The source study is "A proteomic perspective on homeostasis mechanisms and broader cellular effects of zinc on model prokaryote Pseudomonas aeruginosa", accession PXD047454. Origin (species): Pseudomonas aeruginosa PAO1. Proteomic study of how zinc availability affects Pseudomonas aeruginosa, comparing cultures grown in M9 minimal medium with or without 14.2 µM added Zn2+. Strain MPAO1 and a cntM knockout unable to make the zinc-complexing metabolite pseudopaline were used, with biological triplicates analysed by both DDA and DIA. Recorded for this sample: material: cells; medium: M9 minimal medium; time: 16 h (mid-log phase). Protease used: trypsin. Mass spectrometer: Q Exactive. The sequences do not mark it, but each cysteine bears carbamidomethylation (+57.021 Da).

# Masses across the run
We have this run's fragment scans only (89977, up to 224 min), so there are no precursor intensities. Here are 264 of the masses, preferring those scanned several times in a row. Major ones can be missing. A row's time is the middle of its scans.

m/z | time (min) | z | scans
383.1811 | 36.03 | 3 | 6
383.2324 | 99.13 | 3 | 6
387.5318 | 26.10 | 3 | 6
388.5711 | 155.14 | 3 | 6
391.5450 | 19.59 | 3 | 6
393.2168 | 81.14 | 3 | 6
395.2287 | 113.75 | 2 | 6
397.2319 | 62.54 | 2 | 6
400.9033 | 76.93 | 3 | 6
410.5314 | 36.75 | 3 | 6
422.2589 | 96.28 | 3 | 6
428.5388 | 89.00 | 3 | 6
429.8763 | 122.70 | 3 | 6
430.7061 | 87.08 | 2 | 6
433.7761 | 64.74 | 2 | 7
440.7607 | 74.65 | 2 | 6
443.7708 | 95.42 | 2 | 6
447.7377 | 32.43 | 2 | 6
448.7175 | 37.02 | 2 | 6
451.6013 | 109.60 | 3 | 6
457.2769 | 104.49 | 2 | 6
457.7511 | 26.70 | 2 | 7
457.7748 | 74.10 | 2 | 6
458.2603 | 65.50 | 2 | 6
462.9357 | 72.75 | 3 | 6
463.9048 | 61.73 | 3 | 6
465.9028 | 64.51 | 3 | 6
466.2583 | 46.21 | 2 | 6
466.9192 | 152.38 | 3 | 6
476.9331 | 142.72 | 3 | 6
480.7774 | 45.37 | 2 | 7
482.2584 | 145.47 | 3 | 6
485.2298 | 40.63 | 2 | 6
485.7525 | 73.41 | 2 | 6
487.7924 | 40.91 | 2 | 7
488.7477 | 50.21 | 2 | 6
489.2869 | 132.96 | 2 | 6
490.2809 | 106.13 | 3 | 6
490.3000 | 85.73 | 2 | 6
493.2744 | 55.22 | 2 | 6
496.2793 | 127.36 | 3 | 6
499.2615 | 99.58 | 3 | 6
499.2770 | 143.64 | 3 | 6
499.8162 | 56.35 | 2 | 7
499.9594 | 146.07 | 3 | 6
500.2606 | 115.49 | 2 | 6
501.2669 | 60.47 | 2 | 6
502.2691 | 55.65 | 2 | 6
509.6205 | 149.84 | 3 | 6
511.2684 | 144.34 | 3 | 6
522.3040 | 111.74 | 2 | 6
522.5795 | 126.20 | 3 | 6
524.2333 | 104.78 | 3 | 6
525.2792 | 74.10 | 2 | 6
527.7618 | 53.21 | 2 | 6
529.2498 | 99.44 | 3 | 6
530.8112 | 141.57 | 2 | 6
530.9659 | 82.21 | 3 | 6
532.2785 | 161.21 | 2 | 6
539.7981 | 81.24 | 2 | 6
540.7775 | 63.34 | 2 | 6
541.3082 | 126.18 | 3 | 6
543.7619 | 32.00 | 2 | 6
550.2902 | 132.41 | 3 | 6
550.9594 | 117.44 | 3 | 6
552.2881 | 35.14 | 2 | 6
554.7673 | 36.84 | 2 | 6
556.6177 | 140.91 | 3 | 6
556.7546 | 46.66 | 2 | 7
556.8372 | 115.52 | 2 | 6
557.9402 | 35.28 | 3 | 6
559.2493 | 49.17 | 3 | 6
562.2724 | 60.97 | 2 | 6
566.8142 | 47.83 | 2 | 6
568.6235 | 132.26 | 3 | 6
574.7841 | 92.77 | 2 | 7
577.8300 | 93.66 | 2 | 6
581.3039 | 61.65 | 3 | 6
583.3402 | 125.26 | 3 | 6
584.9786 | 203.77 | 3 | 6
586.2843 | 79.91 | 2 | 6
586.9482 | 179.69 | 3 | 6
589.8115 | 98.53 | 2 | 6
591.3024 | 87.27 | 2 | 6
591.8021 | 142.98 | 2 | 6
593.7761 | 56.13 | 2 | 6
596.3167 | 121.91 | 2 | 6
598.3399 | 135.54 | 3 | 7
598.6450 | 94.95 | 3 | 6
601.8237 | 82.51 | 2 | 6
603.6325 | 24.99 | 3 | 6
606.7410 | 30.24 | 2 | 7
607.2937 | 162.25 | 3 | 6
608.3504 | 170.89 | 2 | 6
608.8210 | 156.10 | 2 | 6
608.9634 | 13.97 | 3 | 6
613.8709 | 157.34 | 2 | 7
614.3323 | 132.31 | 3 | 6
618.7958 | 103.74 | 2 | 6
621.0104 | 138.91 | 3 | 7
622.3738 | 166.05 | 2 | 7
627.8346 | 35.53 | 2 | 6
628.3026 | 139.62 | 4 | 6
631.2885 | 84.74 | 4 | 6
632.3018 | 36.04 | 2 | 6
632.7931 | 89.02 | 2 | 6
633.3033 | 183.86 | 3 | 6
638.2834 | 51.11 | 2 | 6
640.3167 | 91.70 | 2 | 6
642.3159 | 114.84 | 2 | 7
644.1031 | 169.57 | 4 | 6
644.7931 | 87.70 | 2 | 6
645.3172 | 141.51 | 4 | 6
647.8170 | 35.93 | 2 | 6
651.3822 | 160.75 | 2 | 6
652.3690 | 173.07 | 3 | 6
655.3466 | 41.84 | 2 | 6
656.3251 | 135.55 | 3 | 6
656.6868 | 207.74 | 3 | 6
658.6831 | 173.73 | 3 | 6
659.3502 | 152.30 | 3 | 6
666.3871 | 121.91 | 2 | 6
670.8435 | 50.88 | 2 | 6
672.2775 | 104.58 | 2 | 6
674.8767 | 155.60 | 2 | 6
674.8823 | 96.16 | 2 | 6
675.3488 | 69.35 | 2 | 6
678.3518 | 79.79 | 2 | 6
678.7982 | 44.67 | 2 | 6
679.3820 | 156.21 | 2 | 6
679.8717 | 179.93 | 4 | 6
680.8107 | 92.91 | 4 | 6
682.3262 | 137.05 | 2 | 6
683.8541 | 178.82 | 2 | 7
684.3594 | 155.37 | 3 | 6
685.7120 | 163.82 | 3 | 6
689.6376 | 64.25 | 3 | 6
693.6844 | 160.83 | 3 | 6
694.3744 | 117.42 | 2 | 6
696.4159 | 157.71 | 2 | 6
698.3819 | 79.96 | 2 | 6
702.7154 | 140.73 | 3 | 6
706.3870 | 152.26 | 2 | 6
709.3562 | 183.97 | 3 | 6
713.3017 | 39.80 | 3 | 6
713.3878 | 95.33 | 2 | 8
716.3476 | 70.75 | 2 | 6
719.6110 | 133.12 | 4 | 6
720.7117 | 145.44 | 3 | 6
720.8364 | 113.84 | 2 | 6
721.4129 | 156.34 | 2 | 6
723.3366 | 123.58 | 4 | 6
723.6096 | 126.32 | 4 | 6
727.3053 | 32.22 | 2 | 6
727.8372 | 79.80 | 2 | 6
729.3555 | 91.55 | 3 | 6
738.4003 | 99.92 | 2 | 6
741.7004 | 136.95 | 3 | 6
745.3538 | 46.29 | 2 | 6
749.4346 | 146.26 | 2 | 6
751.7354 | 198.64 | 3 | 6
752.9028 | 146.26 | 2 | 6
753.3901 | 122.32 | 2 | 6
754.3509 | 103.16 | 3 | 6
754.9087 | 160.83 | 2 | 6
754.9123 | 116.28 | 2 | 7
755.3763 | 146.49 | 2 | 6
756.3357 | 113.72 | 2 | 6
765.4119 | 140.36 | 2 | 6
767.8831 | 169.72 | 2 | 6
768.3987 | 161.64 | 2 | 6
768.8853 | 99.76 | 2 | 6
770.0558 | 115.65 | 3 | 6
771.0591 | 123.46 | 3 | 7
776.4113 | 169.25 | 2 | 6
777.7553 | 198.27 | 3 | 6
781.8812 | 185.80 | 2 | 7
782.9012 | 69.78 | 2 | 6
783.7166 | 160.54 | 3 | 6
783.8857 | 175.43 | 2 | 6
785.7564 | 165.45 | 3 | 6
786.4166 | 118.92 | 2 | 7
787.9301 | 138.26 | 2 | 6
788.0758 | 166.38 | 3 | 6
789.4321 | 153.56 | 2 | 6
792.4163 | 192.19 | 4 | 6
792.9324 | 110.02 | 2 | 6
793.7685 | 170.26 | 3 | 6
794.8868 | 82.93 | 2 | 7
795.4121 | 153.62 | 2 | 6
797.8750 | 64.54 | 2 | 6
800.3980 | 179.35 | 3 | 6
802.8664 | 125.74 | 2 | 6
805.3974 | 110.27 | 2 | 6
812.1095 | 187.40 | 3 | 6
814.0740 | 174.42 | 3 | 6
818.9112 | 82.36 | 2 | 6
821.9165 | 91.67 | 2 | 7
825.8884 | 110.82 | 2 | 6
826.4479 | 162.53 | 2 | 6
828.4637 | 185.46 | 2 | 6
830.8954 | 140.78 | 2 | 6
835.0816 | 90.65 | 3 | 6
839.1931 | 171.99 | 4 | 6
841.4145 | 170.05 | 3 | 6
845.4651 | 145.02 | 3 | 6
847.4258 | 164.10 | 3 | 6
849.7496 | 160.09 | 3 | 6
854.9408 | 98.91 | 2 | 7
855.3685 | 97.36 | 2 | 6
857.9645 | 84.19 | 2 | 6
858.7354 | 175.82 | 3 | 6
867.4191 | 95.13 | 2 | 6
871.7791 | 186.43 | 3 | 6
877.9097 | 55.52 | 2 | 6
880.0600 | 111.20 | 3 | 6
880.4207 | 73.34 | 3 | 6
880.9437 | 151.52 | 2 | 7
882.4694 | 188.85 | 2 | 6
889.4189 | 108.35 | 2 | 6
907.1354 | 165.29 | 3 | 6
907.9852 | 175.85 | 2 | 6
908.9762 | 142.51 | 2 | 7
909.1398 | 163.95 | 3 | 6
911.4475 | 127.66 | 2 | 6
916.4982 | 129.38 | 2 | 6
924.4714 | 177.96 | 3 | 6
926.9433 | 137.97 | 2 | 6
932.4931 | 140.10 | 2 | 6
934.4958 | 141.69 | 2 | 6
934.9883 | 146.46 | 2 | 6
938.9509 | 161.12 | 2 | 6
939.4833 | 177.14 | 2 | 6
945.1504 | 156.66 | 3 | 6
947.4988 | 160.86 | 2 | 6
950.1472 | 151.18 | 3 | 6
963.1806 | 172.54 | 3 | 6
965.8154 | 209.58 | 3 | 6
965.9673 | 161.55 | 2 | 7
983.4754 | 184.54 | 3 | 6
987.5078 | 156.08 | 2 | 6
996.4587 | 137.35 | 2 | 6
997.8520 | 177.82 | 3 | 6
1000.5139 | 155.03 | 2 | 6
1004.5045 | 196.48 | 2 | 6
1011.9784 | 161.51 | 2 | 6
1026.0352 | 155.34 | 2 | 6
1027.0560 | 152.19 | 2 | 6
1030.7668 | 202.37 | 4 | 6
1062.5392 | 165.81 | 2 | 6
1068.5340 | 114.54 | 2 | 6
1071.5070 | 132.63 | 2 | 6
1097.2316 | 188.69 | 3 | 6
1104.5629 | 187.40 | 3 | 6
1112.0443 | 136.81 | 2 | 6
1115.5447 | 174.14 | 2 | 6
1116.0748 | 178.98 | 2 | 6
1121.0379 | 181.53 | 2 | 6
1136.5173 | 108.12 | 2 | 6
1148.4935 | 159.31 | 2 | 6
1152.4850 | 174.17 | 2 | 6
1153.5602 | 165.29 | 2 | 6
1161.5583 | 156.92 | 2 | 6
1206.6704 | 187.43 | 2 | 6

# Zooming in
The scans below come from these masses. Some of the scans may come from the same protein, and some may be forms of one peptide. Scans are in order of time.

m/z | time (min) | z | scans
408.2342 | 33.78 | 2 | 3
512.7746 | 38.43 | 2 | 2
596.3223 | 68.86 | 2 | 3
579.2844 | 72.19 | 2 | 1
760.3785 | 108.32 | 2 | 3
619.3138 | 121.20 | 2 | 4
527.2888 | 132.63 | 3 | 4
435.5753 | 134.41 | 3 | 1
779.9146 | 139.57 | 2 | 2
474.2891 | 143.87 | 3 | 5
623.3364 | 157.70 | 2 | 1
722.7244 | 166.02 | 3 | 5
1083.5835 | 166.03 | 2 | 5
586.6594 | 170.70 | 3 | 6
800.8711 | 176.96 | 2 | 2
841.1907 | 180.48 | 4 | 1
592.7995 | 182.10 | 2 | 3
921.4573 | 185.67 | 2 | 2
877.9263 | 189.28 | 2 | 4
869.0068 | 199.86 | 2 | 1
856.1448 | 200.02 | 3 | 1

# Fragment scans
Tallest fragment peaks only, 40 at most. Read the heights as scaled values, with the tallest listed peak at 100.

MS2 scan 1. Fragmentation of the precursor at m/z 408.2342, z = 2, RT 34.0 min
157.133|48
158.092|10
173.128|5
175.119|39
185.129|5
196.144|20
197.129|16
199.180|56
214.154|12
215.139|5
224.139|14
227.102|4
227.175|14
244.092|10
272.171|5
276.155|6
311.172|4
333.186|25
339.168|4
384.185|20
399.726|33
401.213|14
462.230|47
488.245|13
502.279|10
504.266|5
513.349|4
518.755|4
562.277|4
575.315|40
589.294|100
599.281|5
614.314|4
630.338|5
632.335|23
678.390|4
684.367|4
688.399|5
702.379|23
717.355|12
Proposed sequence: ILTSPER, 99%
Interpreted peaks:
589.294	y5
199.180	a2
175.119	y1
702.379	y6
384.185	y3-NH3
197.129	internal-LT-H2O
227.175	b2
401.213	y3
488.245	y4
158.092	y1-NH3
215.139	internal-LT
227.102	internal-PE
684.367	y6-H2O

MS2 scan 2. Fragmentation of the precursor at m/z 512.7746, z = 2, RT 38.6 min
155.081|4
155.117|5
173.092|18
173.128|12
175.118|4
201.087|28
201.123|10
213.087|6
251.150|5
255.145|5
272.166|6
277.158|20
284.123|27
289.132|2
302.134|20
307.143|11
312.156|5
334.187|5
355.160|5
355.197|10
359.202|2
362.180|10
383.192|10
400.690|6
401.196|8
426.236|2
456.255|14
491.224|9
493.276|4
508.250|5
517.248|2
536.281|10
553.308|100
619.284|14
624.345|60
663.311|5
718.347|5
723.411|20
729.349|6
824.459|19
Proposed sequence: AETVAPPSPR, 99%
Interpreted peaks:
553.308	y5
624.345	y6
201.087	b2
284.123	b3-H2O
277.158	y5++
302.134	b3
723.411	y7
824.459	y8
173.092	a2
456.255	y4
173.128	internal-TV-CO
201.123	internal-TV
383.192	b4-H2O
536.281	y5-NH3
255.145	y2-NH3
175.118	y1
359.202	y3

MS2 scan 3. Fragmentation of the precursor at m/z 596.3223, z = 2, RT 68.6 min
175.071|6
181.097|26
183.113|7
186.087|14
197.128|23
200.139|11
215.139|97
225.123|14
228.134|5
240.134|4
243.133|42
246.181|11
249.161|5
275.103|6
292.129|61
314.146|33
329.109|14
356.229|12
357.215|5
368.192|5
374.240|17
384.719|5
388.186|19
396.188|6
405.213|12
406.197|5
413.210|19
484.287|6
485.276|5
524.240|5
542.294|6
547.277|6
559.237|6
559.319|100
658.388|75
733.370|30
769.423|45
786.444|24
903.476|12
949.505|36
Proposed sequence: ELYQVGQQVK, 99%
Interpreted peaks:
559.319	y5
215.139	a2
658.388	y6
292.129	internal-YQ
769.423	y7-NH3
243.133	b2
949.505	y8
314.146	internal-GQQ
786.444	y7
388.186	b3-H2O
374.240	y3
225.123	b2-H2O
186.087	internal-GQ
405.213	internal-LYQ
356.229	y3-H2O
200.139	internal-QV-CO
246.181	y2
542.294	y5-NH3
484.287	y4-H2O
357.215	y3-NH3
228.134	internal-QV
485.276	y4-NH3
406.197	b3

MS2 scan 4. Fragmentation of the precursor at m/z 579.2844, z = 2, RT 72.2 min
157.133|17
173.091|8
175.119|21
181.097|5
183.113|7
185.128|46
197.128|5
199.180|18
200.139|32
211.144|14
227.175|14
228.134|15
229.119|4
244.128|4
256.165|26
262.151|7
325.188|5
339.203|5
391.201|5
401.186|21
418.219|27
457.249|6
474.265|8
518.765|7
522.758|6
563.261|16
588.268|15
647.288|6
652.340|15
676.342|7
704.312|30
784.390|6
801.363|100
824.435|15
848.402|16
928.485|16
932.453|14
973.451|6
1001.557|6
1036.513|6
Proposed sequence: LAATPGGGDWGR, 90%
Interpreted peaks:
801.363	y8
185.128	b2
704.312	y7
418.219	y3
256.165	b3
175.119	y1
401.186	y8++
157.133	a2
173.091	internal-AT
647.288	y6
973.451	y10
339.203	b4-H2O
244.128	internal-AAT

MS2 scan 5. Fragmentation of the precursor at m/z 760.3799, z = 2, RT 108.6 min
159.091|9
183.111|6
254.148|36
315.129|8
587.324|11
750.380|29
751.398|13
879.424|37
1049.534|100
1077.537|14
Proposed sequence: GAADGVGLEYANGLGR, 90%
Interpreted peaks:
1049.534	y10
879.424	y8
750.380	y7
587.324	y6
315.129	b4

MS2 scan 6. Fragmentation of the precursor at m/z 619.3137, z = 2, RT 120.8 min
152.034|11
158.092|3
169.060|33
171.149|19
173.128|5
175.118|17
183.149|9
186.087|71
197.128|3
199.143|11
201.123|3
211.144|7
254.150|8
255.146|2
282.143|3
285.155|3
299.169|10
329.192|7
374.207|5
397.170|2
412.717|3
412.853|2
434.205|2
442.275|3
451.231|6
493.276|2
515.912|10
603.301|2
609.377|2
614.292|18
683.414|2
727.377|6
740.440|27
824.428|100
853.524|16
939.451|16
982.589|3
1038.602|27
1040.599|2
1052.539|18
Proposed sequence: GQLDPIYFER, 99%
Interpreted peaks:
824.428	y6
186.087	b2
169.060	b2-NH3
1052.539	y8
614.292	y4
175.118	y1
939.451	y7
299.169	b3
183.149	internal-PI-CO
211.144	internal-PI
451.231	y3
727.377	y5
374.207	internal-PIY
282.143	b3-NH3
158.092	a2
412.717	y6++
397.170	b4-NH3
434.205	y3-NH3
Probably co-isolated: VVGQLGQILGPR (2+), giving b2 199.143, y3 329.192, y4 442.275, y6 683.414, y7 740.440, y8 853.524, y10 1038.602

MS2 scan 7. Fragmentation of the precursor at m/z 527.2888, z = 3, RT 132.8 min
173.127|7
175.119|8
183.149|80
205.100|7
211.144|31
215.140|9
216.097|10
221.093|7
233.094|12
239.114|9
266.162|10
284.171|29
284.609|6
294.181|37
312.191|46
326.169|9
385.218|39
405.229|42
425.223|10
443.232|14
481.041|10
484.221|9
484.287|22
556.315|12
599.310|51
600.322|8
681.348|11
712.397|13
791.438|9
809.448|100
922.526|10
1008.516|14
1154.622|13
Proposed sequence: SGAPITMLPLDVTHK, 99%
Interpreted peaks:
809.448	y7
183.149	internal-PI-CO
599.310	y5
312.191	internal-PIT
405.229	y7++
385.218	y3
294.181	internal-PIT-H2O
211.144	internal-PI
284.171	y2
484.287	y4
443.232	internal-PITM
712.397	y6
1154.622	y10
556.315	internal-PITML
233.094	internal-TM
216.097	b3
922.526	y8
266.162	y2-H2O
239.114	internal-TH
215.140	internal-IT
791.438	y7-H2O
326.169	internal-PLD
205.100	internal-TM-CO

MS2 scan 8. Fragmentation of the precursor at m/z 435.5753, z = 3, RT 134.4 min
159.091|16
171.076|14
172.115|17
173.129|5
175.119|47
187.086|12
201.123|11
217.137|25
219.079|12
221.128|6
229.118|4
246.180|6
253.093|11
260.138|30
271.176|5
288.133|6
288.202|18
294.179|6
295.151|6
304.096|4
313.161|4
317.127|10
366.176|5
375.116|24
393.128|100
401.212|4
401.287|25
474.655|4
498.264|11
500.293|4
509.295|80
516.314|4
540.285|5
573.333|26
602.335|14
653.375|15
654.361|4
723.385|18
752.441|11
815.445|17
Proposed sequence: TWFTVLRPER, 90%
Interpreted peaks:
509.295	y8++
175.119	y1
260.138	a2
159.091	immonium W
653.375	y5-NH3
602.335	y9++
752.441	y6-NH3
288.133	b2
540.285	y4-NH3
401.212	y3
500.293	y8-H2O++

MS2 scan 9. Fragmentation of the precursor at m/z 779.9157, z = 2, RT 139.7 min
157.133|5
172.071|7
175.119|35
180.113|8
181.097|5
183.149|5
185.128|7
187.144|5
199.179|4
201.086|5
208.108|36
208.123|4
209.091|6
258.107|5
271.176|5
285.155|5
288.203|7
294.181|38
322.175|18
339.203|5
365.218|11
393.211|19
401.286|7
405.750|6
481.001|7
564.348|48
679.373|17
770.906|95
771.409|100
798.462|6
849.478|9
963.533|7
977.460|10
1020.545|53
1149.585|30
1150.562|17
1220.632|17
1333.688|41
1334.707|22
Proposed sequence: QPLAEGNAVDYLIR, 99%
Interpreted peaks:
771.409	p-NH3++
770.906	p-H2O++
1020.545	y9
564.348	y4
208.108	b2-H2O
175.119	y1
1149.585	y10
393.211	b4-NH3
322.175	b3-NH3
679.373	y5
1220.632	y11
977.460	b10-H2O
849.478	y7
172.071	internal-GN
288.203	y2
401.286	y3
963.533	y8
185.128	internal-LA
209.091	b2-NH3
157.133	internal-LA-CO
339.203	b3
271.176	y2-NH3
258.107	internal-AEG
285.155	internal-NAV
201.086	internal-AE

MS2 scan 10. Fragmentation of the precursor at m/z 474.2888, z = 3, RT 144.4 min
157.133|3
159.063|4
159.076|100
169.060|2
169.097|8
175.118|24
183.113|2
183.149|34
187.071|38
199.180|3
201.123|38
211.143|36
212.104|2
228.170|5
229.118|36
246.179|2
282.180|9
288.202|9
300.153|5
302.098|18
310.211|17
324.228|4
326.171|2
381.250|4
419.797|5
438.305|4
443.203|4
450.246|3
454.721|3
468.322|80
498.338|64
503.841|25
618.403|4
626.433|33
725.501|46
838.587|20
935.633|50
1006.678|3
Proposed sequence: DADLAPLVKPLLR, 99%
Interpreted peaks:
159.076	a2
468.322	y8++
498.338	y4
935.633	y8
725.501	y6
187.071	b2
201.123	internal-DL-CO
229.118	internal-DL
211.143	internal-PL
183.149	internal-PL-CO
626.433	y5
503.841	y9++
175.118	y1
838.587	y7
302.098	b3
310.211	internal-PLV
288.202	y2
282.180	internal-LAP
169.097	internal-AP
300.153	internal-ADL
419.797	y7++
228.170	internal-VK
381.250	internal-APLV
324.228	internal-PLL
438.305	internal-PLVK
1006.678	y9
169.060	b2-H2O

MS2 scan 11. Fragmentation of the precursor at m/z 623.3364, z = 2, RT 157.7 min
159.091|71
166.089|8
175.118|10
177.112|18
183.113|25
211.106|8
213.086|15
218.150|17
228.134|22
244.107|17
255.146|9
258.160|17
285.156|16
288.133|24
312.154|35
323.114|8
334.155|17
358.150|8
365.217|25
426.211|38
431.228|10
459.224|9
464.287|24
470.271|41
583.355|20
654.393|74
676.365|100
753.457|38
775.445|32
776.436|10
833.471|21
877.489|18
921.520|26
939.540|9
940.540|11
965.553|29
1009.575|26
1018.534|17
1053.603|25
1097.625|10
Proposed sequence: LNGWVPDVFAK, 99%
Interpreted peaks:
676.365	y6
159.091	immonium W
312.154	internal-VPD
365.217	y3
464.287	y4
228.134	b2
218.150	y2
1018.534	y9
285.156	b3
459.224	internal-PDVF
358.150	internal-NGW
211.106	b2-NH3

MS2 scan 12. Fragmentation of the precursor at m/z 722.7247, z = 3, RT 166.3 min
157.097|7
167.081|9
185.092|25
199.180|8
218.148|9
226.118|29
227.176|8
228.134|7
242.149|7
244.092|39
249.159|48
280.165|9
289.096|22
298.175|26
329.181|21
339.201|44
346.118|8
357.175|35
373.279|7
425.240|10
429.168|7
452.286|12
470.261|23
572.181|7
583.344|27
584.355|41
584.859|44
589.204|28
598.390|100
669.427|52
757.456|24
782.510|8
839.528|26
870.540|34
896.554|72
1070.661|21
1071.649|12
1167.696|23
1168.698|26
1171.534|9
Proposed sequence: AGDILLCQGAGDVGGLAPQLIK, 99%
Interpreted peaks:
598.390	y5
896.554	y9
669.427	y6
339.201	internal-PQL
244.092	b3
357.175	b4
226.118	internal-PQ
583.344	b6
839.528	y8
470.261	b5
289.096	internal-CQ
329.181	a4
452.286	internal-PQLI
1171.534	b12
227.176	internal-IL
782.510	y7
199.180	internal-IL-CO
346.118	internal-CQG
228.134	internal-GGL
242.149	internal-QL
157.097	internal-VG
373.279	y3

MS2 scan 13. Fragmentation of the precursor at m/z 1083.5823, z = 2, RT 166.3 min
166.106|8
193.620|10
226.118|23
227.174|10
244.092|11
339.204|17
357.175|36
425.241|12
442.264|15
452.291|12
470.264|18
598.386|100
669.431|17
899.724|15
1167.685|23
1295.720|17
The same neutral mass as scan 12, in a different charge state and at about the same time. Recurring here: that scan's b3, b4, b5, y5 and y6.
Proposed sequence: AGDILLCQGAGDVGGLAPQLIK, 90%
Interpreted peaks:
598.386	y5
357.175	b4
226.118	internal-PQ
1167.685	y12
470.264	b5
1295.720	y14
339.204	internal-PQL
669.431	y6
442.264	a5
244.092	b3
227.174	internal-IL

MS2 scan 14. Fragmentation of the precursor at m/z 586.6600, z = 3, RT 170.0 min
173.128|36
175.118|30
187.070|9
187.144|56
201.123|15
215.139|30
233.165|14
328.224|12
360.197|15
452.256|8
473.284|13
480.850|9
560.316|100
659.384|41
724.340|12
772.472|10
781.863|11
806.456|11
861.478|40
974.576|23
Proposed sequence: TILLTEEGELVSLANR, 99%
Interpreted peaks:
560.316	y5
187.144	a2
659.384	y6
173.128	internal-SL-CO
215.139	b2
175.118	y1
201.123	internal-SL
360.197	y3
473.284	y4
328.224	b3
772.472	y7
187.070	internal-EG

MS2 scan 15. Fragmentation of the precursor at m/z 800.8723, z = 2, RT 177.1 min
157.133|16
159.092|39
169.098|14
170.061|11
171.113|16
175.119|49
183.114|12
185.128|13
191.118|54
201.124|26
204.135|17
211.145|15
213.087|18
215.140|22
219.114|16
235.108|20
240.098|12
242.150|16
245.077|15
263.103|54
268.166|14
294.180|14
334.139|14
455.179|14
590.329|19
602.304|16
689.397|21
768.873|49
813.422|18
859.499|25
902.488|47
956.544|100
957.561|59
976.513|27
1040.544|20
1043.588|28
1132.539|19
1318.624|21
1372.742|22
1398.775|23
Proposed sequence: no reliable match

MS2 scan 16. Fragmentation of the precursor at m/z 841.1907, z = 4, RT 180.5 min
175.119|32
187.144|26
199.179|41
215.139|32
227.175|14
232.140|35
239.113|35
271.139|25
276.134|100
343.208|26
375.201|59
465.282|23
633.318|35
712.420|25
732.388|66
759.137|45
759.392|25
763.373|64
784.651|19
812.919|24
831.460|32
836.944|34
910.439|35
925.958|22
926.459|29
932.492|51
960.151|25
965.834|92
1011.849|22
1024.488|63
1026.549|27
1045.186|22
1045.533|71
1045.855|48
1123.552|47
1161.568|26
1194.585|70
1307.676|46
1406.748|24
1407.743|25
Proposed sequence: not identified

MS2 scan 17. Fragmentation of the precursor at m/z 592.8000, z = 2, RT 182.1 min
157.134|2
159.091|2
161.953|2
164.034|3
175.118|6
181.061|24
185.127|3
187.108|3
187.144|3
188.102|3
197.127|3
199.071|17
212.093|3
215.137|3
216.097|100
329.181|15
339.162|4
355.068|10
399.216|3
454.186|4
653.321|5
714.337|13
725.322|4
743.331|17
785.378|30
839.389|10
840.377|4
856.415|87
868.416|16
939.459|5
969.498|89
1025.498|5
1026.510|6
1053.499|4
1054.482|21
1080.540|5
Proposed sequence: SQIISEQSHR, 65%; else QSIISEQSHR, 10%
The peaks leave doubt about the order of one residue pair.
Interpreted peaks for the leading candidate:
216.097	b2
969.498	y8
856.415	y7
199.071	b2-NH3
743.331	y6
329.181	b3
839.389	y7-NH3
175.118	y1
1080.540	y9-NH3
725.322	y6-H2O
188.102	a2
399.216	y3

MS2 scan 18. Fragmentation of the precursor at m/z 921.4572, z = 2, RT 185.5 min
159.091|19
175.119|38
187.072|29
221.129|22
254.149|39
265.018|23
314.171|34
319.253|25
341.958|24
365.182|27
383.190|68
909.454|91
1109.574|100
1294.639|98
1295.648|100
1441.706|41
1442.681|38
Proposed sequence: EGITFGQTVADWYGGLK, 90%
Interpreted peaks:
1295.648	y12 isotope
1109.574	y10
1294.639	y12
909.454	y8
383.190	b4-H2O
1441.706	y13
187.072	b2
159.091	immonium W

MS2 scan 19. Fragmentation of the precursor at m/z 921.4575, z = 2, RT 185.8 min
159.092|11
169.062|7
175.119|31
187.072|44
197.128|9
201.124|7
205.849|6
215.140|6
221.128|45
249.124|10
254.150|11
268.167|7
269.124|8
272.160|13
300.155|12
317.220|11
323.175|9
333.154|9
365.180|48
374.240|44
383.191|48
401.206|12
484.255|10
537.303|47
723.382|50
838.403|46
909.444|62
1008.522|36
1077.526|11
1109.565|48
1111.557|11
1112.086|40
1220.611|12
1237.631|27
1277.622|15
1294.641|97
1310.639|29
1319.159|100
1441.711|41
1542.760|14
The same precursor as scan 18 and at about the same time. Recurring here: that scan's b2, y8, y10, y12 and y13.
Proposed sequence: EGITFGQTVADWYGGLK, 99%
Interpreted peaks:
1294.641	y12
909.444	y8
723.382	y6
383.191	b4-H2O
1109.565	y10
537.303	y5
838.403	y7
221.128	internal-TF-CO
374.240	y4
187.072	b2
1441.711	y13
1008.522	y9
1237.631	y11
1277.622	y12-NH3
1542.760	y14
272.160	a3
300.155	b3
401.206	b4
317.220	y3
159.092	immonium W
249.124	internal-TF
197.128	internal-IT-H2O
333.154	internal-FGQ
169.062	b2-H2O
201.124	internal-TV
215.140	internal-IT

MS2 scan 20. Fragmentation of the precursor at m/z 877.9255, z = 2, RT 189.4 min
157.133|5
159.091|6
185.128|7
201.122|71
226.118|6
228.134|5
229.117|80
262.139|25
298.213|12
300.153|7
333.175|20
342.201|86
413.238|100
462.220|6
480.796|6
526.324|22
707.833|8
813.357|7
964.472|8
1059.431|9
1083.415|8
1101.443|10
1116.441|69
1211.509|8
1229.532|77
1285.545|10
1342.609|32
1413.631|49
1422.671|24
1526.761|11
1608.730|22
Proposed sequence: no peptide assigned

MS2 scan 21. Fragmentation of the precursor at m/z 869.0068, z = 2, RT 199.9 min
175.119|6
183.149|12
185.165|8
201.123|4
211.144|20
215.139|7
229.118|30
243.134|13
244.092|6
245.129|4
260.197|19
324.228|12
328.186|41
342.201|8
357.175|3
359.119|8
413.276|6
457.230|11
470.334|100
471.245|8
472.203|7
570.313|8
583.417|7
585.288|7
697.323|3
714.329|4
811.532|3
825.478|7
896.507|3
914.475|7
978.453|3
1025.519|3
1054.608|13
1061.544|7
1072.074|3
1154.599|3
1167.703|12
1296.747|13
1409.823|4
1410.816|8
Proposed sequence: LDVIELDQDLIPLLK, 99%
Interpreted peaks:
470.334	y4
328.186	b3
229.118	b2
211.144	internal-IP
260.197	y2
1054.608	y9
243.134	internal-IE
1296.747	y11
324.228	internal-LIP
1167.703	y10
183.149	internal-IP-CO
457.230	internal-DVIE
471.245	internal-IELD
359.119	internal-DQD
570.313	b5
342.201	internal-VIE
472.203	internal-LDQD
583.417	y5
215.139	internal-IE-CO
244.092	internal-DQ
201.123	a2
1409.823	y12
811.532	y7
357.175	internal-LDQ
1154.599	b10

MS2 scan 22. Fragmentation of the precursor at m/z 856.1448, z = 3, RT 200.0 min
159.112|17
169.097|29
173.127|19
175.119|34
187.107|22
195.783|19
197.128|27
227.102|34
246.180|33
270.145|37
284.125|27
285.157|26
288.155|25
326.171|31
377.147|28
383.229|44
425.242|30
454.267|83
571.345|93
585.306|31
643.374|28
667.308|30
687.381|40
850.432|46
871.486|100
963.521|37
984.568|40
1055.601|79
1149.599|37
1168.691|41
Proposed sequence: SVTLAMLGPETNLALALTQAPDIVK, 90%
Interpreted peaks:
871.486	y8
571.345	y5
454.267	b5-H2O
1055.601	y10
383.229	b4-H2O
1168.691	y11
984.568	y9
270.145	b3-H2O
227.102	internal-PE
246.180	y2
585.306	b6-H2O
326.171	internal-PDI
169.097	b2-H2O
284.125	internal-GPE
288.155	b3
187.107	b2
159.112	a2

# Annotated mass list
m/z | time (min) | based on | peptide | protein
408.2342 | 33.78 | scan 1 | ILTSPER | nuh
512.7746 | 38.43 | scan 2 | AETVAPPSPR | nuh
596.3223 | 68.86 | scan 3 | ELYQVGQQVK | cmpX
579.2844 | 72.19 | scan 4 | LAATPGGGDWGR | rsmA
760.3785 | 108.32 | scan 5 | GAADGVGLEYANGLGR | cmpX
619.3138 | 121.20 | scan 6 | GQLDPIYFER | murC
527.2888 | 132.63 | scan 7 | SGAPITMLPLDVTHK | nuh
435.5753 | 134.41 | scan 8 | TWFTVLRPER | murC
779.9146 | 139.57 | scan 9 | QPLAEGNAVDYLIR | nuh
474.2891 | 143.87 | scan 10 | DADLAPLVKPLLR | murC
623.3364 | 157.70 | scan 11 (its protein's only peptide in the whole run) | LNGWVPDVFAK | braB (rests on one peptide)
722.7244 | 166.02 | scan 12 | AGDILLCQGAGDVGGLAPQLIK | murC
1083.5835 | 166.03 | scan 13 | AGDILLCQGAGDVGGLAPQLIK | murC
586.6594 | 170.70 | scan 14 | TILLTEEGELVSLANR | cmpX
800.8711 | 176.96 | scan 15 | unlabelled | -
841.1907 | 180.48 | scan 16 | unlabelled | -
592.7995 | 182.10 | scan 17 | SQIISEQSHR (uncertain) | -
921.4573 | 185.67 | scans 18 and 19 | EGITFGQTVADWYGGLK | nuh
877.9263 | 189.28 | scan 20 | unlabelled | -
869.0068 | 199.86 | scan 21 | LDVIELDQDLIPLLK | rsmA
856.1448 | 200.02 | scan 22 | SVTLAMLGPETNLALALTQAPDIVK | nuh

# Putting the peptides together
- Scans 1, 2, 7, 9, 18, 19 and 22: 6 peptides of Nonspecific ribonucleoside hydrolase (nuh, Q9I6Y9). These scans cover residues 31-40, 135-148, 157-181, 220-241 and 306-322 of its 350 residues.
- Scans 3, 5 and 14: 3 peptides of Small-conductance mechanosensitive channel (cmpX, Q9ZIH0). These scans cover residues 146-161, 224-233 and 249-264 of its 274 residues.
- Scans 4 and 21: 2 peptides of Ribosomal RNA small subunit methyltransferase A (rsmA, Q9I5U5). These scans cover residues 60-74 and 145-156 of its 268 residues.
- Scans 6, 8, 10, 12 and 13: 4 peptides of UDP-N-acetylmuramate--L-alanine ligase (murC, Q9HW02). These scans cover residues 266-275 and 424-468 of its 480 residues.